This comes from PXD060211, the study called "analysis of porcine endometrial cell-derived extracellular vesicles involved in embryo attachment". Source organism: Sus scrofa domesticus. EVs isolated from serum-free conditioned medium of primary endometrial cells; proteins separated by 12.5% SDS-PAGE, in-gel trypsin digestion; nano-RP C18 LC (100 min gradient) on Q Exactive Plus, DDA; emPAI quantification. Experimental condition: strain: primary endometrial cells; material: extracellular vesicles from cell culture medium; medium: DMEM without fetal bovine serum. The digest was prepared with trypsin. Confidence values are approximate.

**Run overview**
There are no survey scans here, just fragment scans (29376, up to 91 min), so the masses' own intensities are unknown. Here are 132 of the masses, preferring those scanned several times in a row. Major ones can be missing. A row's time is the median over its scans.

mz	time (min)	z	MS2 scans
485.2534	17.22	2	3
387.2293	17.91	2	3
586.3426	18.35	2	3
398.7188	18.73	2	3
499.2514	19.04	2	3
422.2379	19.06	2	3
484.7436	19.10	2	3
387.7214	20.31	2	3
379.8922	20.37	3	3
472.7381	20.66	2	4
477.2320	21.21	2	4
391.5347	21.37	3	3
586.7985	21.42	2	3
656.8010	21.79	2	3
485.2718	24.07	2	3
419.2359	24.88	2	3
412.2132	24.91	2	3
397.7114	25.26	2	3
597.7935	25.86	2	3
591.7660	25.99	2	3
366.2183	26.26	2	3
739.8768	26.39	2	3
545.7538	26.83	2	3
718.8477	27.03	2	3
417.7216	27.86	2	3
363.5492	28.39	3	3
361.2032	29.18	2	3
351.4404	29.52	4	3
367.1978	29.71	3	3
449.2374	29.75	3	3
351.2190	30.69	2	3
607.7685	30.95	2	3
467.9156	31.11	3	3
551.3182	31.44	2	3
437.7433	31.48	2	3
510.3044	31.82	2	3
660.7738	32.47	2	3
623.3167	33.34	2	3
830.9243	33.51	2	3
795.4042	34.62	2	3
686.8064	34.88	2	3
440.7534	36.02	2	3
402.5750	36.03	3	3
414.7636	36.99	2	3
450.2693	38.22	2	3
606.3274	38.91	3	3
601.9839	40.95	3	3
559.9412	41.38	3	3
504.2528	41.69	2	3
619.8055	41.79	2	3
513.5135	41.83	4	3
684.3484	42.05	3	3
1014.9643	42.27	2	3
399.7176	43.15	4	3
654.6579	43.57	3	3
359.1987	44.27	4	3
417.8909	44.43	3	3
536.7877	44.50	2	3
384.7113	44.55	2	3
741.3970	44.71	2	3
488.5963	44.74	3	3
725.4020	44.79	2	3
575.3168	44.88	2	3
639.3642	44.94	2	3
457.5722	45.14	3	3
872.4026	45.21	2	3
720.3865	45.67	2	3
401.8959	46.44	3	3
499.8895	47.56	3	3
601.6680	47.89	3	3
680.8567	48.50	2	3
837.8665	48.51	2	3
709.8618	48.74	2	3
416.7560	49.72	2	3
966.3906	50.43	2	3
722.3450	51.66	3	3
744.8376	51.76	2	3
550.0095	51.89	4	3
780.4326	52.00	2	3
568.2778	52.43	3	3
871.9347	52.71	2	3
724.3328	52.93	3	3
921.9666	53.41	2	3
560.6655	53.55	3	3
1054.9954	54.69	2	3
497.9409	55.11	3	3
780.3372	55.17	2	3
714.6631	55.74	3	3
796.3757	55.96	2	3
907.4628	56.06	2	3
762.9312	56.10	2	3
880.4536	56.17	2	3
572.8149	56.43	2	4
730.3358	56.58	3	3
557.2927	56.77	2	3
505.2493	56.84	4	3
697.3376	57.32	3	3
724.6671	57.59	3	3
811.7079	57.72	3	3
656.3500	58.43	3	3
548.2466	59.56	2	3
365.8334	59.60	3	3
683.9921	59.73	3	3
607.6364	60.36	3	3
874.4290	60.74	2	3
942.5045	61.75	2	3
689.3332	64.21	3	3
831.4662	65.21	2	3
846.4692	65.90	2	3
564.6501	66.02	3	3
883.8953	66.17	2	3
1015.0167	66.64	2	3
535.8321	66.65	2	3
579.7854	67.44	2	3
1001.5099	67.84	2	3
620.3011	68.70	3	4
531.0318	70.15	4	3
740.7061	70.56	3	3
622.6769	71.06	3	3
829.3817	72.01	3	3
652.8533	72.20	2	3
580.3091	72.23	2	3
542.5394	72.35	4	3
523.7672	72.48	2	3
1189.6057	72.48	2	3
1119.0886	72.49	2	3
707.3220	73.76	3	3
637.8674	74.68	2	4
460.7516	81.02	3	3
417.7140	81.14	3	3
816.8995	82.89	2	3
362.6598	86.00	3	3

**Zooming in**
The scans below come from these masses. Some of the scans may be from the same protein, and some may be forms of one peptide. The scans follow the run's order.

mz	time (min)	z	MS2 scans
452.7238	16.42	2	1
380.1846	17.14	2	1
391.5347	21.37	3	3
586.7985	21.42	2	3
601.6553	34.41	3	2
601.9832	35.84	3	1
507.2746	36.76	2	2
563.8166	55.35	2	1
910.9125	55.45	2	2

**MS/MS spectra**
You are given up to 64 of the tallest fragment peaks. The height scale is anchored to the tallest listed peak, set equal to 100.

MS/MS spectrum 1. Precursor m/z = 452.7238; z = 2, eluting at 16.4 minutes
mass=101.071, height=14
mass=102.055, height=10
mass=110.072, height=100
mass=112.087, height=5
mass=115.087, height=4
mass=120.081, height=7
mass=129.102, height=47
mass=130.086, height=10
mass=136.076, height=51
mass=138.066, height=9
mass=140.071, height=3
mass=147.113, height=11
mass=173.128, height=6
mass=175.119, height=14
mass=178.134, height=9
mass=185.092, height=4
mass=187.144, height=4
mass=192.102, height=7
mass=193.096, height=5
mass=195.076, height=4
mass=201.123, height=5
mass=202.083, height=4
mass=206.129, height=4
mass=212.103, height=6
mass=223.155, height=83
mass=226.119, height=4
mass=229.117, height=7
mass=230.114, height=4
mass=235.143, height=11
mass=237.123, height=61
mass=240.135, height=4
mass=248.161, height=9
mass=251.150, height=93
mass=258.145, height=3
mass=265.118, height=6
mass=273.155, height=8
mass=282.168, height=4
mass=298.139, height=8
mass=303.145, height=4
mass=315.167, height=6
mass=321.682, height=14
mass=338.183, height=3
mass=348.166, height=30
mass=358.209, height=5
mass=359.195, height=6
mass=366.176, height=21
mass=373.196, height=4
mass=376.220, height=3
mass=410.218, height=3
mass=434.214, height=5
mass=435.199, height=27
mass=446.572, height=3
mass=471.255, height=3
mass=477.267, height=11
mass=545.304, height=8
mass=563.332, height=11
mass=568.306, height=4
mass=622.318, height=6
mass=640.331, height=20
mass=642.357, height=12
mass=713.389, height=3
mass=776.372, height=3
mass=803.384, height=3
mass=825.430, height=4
Assignment: TYYTQTK [99%]
Marked peaks: 237.123 a2 | 136.076 imm. Y | 129.102 y1-H2O | 640.331 y5 | 101.071 imm. Q | 147.113 y1 | 477.267 y4 | 130.086 y1-NH3 | 248.161 y2 | 622.318 y5-H2O | 359.195 y3-NH3 | 265.118 b2 | 358.209 y3-H2O | 376.220 y3

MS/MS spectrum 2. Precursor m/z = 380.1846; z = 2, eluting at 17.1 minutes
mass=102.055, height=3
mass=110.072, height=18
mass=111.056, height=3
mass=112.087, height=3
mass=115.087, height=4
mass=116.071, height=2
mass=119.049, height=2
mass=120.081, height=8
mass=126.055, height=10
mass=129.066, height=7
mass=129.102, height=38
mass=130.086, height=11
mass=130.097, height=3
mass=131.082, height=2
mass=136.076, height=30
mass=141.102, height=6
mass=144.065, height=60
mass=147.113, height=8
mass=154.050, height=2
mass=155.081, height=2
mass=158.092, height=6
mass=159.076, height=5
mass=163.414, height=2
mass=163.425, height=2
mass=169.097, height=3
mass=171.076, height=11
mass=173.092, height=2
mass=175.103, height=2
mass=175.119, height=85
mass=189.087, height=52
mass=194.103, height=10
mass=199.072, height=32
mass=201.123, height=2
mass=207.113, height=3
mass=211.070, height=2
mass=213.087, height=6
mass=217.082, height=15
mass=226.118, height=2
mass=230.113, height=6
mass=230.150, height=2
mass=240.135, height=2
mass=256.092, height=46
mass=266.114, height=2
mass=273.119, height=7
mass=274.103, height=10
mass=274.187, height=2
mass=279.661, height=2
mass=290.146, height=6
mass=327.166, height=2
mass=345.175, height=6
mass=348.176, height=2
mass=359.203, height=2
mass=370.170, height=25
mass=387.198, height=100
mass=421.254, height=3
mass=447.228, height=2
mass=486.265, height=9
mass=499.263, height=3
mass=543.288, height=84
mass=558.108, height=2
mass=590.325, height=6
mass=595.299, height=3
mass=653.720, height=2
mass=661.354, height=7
Assignment: DTGVPDR [98%]
Marked peaks: 387.198 y3 | 175.119 y1 | 543.288 y5 | 189.087 a2 | 256.092 b3-H2O | 199.072 b2-H2O | 370.170 y3-NH3 | 217.082 b2 | 274.103 b3 | 486.265 y4 | 273.119 y2-NH3 | 158.092 y1-NH3 | 213.087 int(PD) | 290.146 y2 | 159.076 int(TG) | 112.087 imm. R-NH3 | 131.082 int(TG-CO)

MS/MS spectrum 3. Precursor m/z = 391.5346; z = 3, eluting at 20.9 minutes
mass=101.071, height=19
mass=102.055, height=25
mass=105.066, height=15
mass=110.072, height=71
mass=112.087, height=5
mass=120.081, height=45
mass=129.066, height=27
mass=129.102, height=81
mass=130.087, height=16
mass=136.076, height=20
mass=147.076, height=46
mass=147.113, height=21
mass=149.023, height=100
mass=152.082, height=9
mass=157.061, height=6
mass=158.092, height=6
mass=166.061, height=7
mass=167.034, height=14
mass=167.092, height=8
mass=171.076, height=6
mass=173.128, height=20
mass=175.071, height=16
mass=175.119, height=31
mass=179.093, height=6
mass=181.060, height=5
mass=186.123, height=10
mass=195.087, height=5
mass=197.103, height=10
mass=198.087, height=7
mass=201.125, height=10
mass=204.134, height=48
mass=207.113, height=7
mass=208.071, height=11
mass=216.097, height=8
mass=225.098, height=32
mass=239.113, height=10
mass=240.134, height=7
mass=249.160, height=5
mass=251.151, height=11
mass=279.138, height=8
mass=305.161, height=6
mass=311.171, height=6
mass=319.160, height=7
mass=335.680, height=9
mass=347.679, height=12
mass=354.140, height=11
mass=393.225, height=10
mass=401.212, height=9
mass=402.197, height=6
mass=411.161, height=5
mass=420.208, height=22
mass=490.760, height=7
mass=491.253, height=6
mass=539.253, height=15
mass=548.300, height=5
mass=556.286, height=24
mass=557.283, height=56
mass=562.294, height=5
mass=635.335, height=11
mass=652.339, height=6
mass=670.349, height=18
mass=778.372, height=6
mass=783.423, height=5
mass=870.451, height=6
Assignment: SSQSLLHTDGK [99%]
Marked peaks: 129.102 y1-H2O | 110.072 imm. H | 204.134 y2 | 147.076 a2 | 420.208 y4 | 147.113 y1 | 101.071 imm. Q | 670.349 y6 | 130.087 y1-NH3 | 175.071 b2 | 539.253 y5-H2O | 354.140 int(HTD) | 186.123 y2-H2O | 335.680 y6²⁺ | 279.138 y5²⁺ | 319.160 y3 | 490.760 y9-H2O²⁺ | 157.061 b2-H2O | 652.339 y6-H2O | 402.197 y4-H2O | 491.253 y9-NH3²⁺ | 411.161 int(HTDG)

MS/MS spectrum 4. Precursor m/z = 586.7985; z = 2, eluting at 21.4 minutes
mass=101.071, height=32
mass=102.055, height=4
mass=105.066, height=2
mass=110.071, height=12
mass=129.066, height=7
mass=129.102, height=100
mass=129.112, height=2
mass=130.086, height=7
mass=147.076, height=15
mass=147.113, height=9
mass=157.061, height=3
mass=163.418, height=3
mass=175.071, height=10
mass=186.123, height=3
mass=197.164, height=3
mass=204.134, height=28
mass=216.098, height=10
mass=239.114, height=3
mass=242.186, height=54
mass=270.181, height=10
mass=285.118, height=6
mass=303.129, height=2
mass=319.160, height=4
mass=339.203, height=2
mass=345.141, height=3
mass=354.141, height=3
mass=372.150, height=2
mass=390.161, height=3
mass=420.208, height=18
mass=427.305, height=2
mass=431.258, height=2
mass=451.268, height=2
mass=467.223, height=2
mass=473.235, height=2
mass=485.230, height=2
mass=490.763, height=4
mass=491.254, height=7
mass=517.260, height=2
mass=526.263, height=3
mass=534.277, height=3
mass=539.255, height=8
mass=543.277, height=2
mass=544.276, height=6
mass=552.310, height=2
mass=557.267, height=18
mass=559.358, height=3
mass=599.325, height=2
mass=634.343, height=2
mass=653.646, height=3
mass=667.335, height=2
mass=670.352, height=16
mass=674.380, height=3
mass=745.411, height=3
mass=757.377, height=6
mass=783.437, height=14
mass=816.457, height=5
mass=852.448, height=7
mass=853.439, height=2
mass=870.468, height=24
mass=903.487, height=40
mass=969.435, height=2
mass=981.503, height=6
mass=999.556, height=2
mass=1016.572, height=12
Same neutral mass as scan 3, in a different charge state. Shared peaks include scan 3's b2, y1, y2, y3, y4 and y6.
Assignment: SSQSLLHTDGK [99%]
Marked peaks: 129.102 y1-H2O | 101.071 imm. Q | 204.134 y2 | 870.468 y8 | 557.267 y5 | 420.208 y4 | 670.352 y6 | 147.076 a2 | 783.437 y7 | 110.071 imm. H | 175.071 b2 | 147.113 y1 | 539.255 y5-H2O | 852.448 y8-H2O | 491.254 y9-NH3²⁺ | 130.086 y1-NH3 | 285.118 b3-H2O | 981.503 y9-NH3 | 319.160 y3 | 490.763 y9-H2O²⁺ | 354.141 int(HTD) | 186.123 y2-H2O | 390.161 b4 | 157.061 b2-H2O | 534.277 y10-H2O²⁺ | 303.129 b3 | 451.268 int(SLLH) | 853.439 y8-NH3 | 467.223 int(LHTD) | 485.230 b9²⁺ | 543.277 y10²⁺ | 372.150 b4-H2O

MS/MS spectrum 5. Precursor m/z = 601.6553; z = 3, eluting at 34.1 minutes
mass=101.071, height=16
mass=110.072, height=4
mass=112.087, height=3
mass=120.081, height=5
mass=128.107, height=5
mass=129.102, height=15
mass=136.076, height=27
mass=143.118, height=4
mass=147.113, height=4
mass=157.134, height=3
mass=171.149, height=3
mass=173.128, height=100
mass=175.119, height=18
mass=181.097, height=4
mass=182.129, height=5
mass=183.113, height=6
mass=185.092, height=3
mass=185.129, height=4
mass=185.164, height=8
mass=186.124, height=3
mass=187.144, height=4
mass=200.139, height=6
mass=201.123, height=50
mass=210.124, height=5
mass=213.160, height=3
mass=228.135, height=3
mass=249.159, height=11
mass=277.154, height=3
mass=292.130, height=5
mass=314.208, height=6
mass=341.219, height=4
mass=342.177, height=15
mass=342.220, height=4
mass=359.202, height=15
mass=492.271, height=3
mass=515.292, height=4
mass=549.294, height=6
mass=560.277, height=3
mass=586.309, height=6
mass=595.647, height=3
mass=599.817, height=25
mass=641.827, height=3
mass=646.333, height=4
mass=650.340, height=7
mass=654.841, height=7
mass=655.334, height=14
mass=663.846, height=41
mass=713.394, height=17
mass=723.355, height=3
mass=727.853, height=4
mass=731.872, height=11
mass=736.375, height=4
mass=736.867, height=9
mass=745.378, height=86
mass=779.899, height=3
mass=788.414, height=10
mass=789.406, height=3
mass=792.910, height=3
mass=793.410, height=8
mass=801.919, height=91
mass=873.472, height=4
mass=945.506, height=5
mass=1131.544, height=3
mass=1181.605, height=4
Assignment: TVIYQTNNRPTGVPSR [99%]
Marked peaks: 173.128 a2 | 801.919 y14²⁺ | 745.378 y13²⁺ | 201.123 b2 | 663.846 y12²⁺ | 136.076 imm. Y | 599.817 y11²⁺ | 175.119 y1 | 713.394 y7 | 101.071 imm. Q | 342.177 y3-NH3 | 359.202 y3 | 655.334 y12-NH3²⁺ | 249.159 int(IY-CO) | 736.867 y13-NH3²⁺ | 793.410 y14-NH3²⁺ | 185.164 int(VI-CO) | 654.841 y12-H2O²⁺ | 183.113 b2-H2O | 549.294 y10²⁺ | 314.208 b3 | 292.130 int(YQ) | 1181.605 y11-NH3 | 736.375 y13-H2O²⁺ | 515.292 y5 | 595.647 prec-H2O³⁺ | 792.910 y14-H2O²⁺ | 277.154 int(IY) | 185.092 int(PS) | 213.160 int(VI) | 492.271 y9²⁺ | 112.087 imm. R-NH3

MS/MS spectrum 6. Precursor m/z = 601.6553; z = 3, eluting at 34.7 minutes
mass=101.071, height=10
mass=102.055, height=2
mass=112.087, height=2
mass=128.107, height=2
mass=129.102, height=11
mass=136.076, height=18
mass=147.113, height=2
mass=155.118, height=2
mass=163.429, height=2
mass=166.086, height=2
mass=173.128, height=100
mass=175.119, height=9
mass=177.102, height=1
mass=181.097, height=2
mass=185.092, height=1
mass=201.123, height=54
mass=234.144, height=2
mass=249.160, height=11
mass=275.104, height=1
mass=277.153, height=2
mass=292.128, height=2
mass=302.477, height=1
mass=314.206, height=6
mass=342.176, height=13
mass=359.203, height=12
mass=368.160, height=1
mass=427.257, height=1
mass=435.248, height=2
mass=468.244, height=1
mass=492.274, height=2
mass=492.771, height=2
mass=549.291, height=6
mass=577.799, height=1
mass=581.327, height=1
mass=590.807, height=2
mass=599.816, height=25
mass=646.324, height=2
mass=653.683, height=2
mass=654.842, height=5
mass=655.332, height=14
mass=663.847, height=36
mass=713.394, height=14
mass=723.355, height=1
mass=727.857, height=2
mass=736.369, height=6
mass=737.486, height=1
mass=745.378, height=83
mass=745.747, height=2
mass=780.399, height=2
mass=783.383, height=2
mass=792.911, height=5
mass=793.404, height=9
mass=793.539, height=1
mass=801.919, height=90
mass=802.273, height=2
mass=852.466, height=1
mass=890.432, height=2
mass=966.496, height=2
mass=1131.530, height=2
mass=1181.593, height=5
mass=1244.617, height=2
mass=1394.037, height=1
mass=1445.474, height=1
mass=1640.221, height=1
The same precursor as scan 5. Shared peaks include scan 5's y3, y7, y9²⁺, y10²⁺, y11²⁺, y12²⁺, y13²⁺ and y14²⁺.
Assignment: TVIYQTNNRPTGVPSR [99%]
Marked peaks: 173.128 a2 | 801.919 y14²⁺ | 745.378 y13²⁺ | 201.123 b2 | 663.847 y12²⁺ | 599.816 y11²⁺ | 136.076 imm. Y | 713.394 y7 | 655.332 y12-NH3²⁺ | 342.176 y3-NH3 | 359.203 y3 | 249.160 int(IY-CO) | 101.071 imm. Q | 175.119 y1 | 793.404 y14-NH3²⁺ | 549.291 y10²⁺ | 314.206 b3 | 736.369 y13-H2O²⁺ | 654.842 y12-H2O²⁺ | 792.911 y14-H2O²⁺ | 1181.593 y11-NH3 | 292.128 int(YQ) | 435.248 y8²⁺ | 277.153 int(IY) | 492.274 y9²⁺ | 590.807 y11-H2O²⁺ | 112.087 imm. R-NH3 | 852.466 y8-NH3 | 185.092 int(PS)

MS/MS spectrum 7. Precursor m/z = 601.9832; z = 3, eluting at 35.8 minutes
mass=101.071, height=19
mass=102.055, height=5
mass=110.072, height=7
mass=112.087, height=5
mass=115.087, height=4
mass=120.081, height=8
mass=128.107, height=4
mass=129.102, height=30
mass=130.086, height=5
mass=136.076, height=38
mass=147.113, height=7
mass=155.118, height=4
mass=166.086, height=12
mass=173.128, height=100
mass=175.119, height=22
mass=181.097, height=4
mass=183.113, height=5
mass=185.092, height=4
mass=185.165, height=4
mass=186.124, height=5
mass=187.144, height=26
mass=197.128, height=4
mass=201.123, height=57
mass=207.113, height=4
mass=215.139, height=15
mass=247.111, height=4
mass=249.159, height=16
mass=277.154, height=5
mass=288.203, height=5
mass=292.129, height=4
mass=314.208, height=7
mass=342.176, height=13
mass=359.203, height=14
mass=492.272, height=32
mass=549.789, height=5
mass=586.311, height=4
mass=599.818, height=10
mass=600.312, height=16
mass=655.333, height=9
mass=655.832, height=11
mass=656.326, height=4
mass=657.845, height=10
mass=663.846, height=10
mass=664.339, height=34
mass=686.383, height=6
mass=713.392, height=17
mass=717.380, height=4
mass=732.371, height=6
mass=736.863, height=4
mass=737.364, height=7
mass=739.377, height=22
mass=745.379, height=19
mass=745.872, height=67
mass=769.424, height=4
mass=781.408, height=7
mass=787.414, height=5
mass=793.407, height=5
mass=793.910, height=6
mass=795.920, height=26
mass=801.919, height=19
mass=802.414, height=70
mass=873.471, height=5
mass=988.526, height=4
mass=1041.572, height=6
Relative to scan 5, this peptide measures about 0.98 Da heavier. Shared peaks include that scan's b2, b3, y1, y3, y7 and y9²⁺. Moved by the same mass, divided by the ion's charge: that scan's y10²⁺ to 549.789, y11²⁺ to 600.312, y12²⁺ to 664.339, y13²⁺ to 745.872, y14²⁺ to 802.414.
Assignment: TVIYQTN(deam)NRPTGVPSR [95%]
Marked peaks: 173.128 a2 | 802.414 y14²⁺ | 745.872 y13²⁺ | 201.123 b2 | 136.076 imm. Y | 664.339 y12²⁺ | 492.272 y9²⁺ | 175.119 y1 | 101.071 imm. Q | 713.392 y7 | 600.312 y11²⁺ | 249.159 int(IY-CO) | 359.203 y3 | 342.176 y3-NH3 | 655.832 y12-NH3²⁺ | 655.333 y12-H2O²⁺ | 737.364 y13-NH3²⁺ | 314.208 b3 | 793.910 y14-H2O²⁺ 13C | 549.789 y10²⁺ | 112.087 imm. R-NH3 | 793.407 y14-H2O²⁺ | 183.113 b2-H2O | 277.154 int(IY) | 292.129 int(YQ) | 197.128 int(VP) | 185.092 int(PS) | 736.863 y13-H2O²⁺

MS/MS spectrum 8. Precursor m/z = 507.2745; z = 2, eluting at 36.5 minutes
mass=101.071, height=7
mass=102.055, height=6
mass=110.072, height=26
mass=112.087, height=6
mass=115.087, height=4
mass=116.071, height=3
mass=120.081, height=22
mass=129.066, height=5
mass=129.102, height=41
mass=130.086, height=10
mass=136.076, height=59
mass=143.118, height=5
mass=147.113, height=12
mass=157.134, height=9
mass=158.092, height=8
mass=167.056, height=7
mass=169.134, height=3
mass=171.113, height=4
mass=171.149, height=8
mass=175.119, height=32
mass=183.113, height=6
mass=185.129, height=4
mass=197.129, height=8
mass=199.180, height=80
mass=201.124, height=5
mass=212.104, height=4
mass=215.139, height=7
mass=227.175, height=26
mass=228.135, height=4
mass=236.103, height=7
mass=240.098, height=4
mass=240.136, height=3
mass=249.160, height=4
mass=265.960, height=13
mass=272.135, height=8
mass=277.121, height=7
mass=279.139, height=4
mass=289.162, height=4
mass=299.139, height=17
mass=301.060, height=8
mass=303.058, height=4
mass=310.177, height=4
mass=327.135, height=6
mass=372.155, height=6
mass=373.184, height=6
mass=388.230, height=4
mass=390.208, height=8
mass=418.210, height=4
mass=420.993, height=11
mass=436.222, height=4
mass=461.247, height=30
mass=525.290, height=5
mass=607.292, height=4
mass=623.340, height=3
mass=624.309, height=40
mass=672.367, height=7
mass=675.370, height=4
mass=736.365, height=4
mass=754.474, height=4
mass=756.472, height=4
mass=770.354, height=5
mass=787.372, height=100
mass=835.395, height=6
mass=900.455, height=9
Assignment: LIYYATNR [99%]
Marked peaks: 787.372 y6 | 199.180 a2 | 136.076 imm. Y | 624.309 y5 | 175.119 y1 | 461.247 y4 | 227.175 b2 | 299.139 int(YY-CO) | 900.455 y7 | 272.135 y2-NH3 | 390.208 y3 | 158.092 y1-NH3 | 327.135 int(YY) | 373.184 y3-NH3 | 112.087 imm. R-NH3 | 289.162 y2

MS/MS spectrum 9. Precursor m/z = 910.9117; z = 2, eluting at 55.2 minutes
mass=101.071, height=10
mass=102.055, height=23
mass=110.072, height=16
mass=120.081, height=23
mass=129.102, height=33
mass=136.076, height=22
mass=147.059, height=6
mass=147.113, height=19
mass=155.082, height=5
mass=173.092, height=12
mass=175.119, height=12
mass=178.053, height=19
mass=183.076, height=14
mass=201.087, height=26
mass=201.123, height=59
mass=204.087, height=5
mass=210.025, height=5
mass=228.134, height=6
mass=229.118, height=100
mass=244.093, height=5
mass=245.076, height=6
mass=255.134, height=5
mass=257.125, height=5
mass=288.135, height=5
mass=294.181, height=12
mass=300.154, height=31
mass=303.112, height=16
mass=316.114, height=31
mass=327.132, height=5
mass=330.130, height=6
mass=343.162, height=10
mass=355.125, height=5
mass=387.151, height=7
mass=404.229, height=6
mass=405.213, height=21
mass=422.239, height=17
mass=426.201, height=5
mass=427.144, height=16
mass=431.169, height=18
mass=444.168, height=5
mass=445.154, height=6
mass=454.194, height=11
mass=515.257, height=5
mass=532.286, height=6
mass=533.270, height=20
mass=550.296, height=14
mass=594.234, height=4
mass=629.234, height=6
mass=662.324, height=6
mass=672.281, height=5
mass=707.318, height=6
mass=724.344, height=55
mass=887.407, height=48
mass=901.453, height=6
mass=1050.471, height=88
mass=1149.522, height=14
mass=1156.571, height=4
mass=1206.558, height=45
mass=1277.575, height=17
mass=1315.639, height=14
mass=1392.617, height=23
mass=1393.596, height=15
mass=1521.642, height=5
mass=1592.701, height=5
Assignment: VEAEDAGVYYC[+71.0371]QQFK [90%]
Marked peaks: 229.118 b2 | 1050.471 y7 | 201.123 a2 | 724.344 y5 | 887.407 y6 | 1206.558 y9 | 129.102 y1-H2O | 300.154 b3 | 316.114 int(AED) | 201.087 int(EA) | 102.055 imm. E | 1392.617 y11 | 120.081 imm. F | 136.076 imm. Y | 405.213 y3-NH3 | 533.270 y4-NH3 | 147.113 y1 | 431.169 int(C[+71.0371]QQ) | 422.239 y3 | 303.112 int(C[+71.0371]Q) | 183.076 int(EA-H2O) | 550.296 y4 | 294.181 y2 | 173.092 int(EA-CO) | 343.162 int(DAGV) | 101.071 imm. Q | 387.151 int(AEDA) | 629.234 int(YYC[+71.0371]Q) | 330.130 int(EAE) | 707.318 y5-NH3 | 404.229 y3-H2O | 228.134 int(AGV) | 245.076 int(ED) | 532.286 y4-H2O | 445.154 int(EAED) | 244.093 int(DAG) | 426.201 int(VYY) | 672.281 b7 | 327.132 int(YY) | 1592.701 y13 | 257.125 int(QQ) | 594.234 int(YC[+71.0371]QQ)

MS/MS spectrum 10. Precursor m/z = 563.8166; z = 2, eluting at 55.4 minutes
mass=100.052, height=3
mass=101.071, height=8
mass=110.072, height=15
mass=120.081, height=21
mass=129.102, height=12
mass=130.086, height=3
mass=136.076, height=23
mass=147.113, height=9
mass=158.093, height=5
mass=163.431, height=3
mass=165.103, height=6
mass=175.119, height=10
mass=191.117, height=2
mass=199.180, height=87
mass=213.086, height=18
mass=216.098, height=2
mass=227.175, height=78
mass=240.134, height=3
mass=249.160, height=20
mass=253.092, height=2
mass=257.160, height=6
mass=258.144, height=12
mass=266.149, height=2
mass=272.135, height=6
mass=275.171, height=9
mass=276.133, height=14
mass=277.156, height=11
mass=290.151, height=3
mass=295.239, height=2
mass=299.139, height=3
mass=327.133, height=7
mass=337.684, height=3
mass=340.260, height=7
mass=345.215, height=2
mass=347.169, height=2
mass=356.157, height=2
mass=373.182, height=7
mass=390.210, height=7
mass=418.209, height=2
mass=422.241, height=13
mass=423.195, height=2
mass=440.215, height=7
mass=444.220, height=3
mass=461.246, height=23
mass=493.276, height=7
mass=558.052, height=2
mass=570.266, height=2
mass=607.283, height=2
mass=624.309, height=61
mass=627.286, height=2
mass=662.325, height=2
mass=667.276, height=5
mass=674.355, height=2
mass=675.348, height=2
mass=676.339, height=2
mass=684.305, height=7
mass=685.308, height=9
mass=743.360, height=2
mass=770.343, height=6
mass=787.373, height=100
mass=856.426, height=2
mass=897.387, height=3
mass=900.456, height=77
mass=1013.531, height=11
Compared with scan 8, this peptide measures about 113.08 Da heavier. Recurring here: that scan's b2, y1, y3, y4, y5, y6 and y7.
Assignment: LLIYYATNR [99%]
Marked peaks: 787.373 y6 | 199.180 a2 | 227.175 b2 | 900.456 y7 | 624.309 y5 | 461.246 y4 | 136.076 imm. Y | 249.160 int(IY-CO) | 277.156 int(IY) | 175.119 y1 | 440.215 int(IYY) | 327.133 int(YY) | 373.182 y3-NH3 | 390.210 y3 | 340.260 b3 | 272.135 y2-NH3 | 770.343 y6-NH3 | 158.093 y1-NH3 | 299.139 int(YY-CO) | 444.220 y4-NH3 | 607.283 y5-NH3 | 216.098 int(TN)
Probable co-eluting peptide: LGHDFNPDVQAAFQK, 3+, precursor 562.95. Ions: 147.113 y1 | 275.171 y2 | 422.241 y3 | 493.276 y4 | 570.266 b5 | 684.305 b6

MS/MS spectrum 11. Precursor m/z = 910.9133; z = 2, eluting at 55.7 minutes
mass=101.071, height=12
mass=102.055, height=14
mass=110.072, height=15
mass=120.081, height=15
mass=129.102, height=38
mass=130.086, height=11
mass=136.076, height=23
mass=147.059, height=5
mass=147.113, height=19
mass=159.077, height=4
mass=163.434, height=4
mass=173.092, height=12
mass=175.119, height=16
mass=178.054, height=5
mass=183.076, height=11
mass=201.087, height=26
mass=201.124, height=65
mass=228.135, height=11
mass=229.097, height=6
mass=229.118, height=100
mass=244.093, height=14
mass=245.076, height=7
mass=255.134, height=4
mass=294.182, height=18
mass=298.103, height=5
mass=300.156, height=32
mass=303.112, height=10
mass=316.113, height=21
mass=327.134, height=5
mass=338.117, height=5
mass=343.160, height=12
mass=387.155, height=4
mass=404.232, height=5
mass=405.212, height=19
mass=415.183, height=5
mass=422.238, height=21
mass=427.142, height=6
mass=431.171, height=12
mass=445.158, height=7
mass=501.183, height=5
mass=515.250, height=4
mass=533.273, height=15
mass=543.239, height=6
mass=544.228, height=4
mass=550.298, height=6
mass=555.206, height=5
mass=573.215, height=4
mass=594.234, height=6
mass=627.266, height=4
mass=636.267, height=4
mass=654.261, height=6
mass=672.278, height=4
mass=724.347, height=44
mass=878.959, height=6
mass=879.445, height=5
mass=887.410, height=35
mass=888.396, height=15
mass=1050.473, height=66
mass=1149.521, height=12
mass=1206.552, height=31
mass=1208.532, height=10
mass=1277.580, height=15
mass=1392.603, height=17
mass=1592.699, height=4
The same precursor as scan 9. Recurring here: scan 9's y3, y4, y5, y6, y7, y9, y11 and y13.
Assignment: VEAEDAGVYYC[+71.0371]QQFK [90%]
Marked peaks: 229.118 b2 | 1050.473 y7 | 201.124 a2 | 724.347 y5 | 129.102 y1-H2O | 887.410 y6 | 300.156 b3 | 1206.552 y9 | 201.087 int(EA) | 136.076 imm. Y | 316.113 int(AED) | 422.238 y3 | 405.212 y3-NH3 | 147.113 y1 | 294.182 y2 | 1392.603 y11 | 1277.580 y10 | 120.081 imm. F | 533.273 y4-NH3 | 102.055 imm. E | 244.093 int(DAG) | 343.160 int(DAGV) | 431.171 int(C[+71.0371]QQ) | 173.092 int(EA-CO) | 101.071 imm. Q | 1149.521 y8 | 228.135 int(AGV) | 183.076 int(EA-H2O) | 130.086 y1-NH3 | 303.112 int(C[+71.0371]Q) | 445.158 int(EAED) | 245.076 int(ED) | 594.234 int(YC[+71.0371]QQ) | 550.298 y4 | 654.261 b7-H2O | 327.134 int(YY) | 404.232 y3-H2O | 501.183 int(YYC[+71.0371]) | 338.117 int(YC[+71.0371]) | 298.103 int(AED-H2O) | 544.228 b5 | 1592.699 y13 | 672.278 b7

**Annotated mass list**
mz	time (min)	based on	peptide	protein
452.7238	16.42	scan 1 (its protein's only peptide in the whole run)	TYYTQTK	LYNX1 (rests on one peptide)
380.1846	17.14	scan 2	DTGVPDR	Ig-like domain-containing protein (A0A4X1W4I1)
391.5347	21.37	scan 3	SSQSLLHTDGK	Ig-like domain-containing protein (A0A4X1W4I1)
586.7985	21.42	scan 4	SSQSLLHTDGK	Ig-like domain-containing protein (A0A4X1W4I1)
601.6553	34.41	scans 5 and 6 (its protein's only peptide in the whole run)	TVIYQTNNRPTGVPSR	Ig-like domain-containing protein (A0A4X1SNR4) (rests on one peptide)
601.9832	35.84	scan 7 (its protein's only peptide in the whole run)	TVIYQTN(deam)NRPTGVPSR	Ig-like domain-containing protein (A0A4X1SNR4) (rests on one peptide)
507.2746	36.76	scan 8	LIYYATNR	Ig-like domain-containing protein (A0A4X1W4I1)
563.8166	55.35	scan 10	LLIYYATNR	Ig-like domain-containing protein (A0A4X1W4I1)
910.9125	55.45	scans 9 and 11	VEAEDAGVYYC[+71.0371]QQFK	a variant or close relative of Ig-like domain-containing protein (A0A4X1W4I1)

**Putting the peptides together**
- Scans 2, 3, 4, 8, 9, 10 and 11: 5 peptides of Ig-like domain-containing protein (A0A4X1W4I1) or of its close relatives.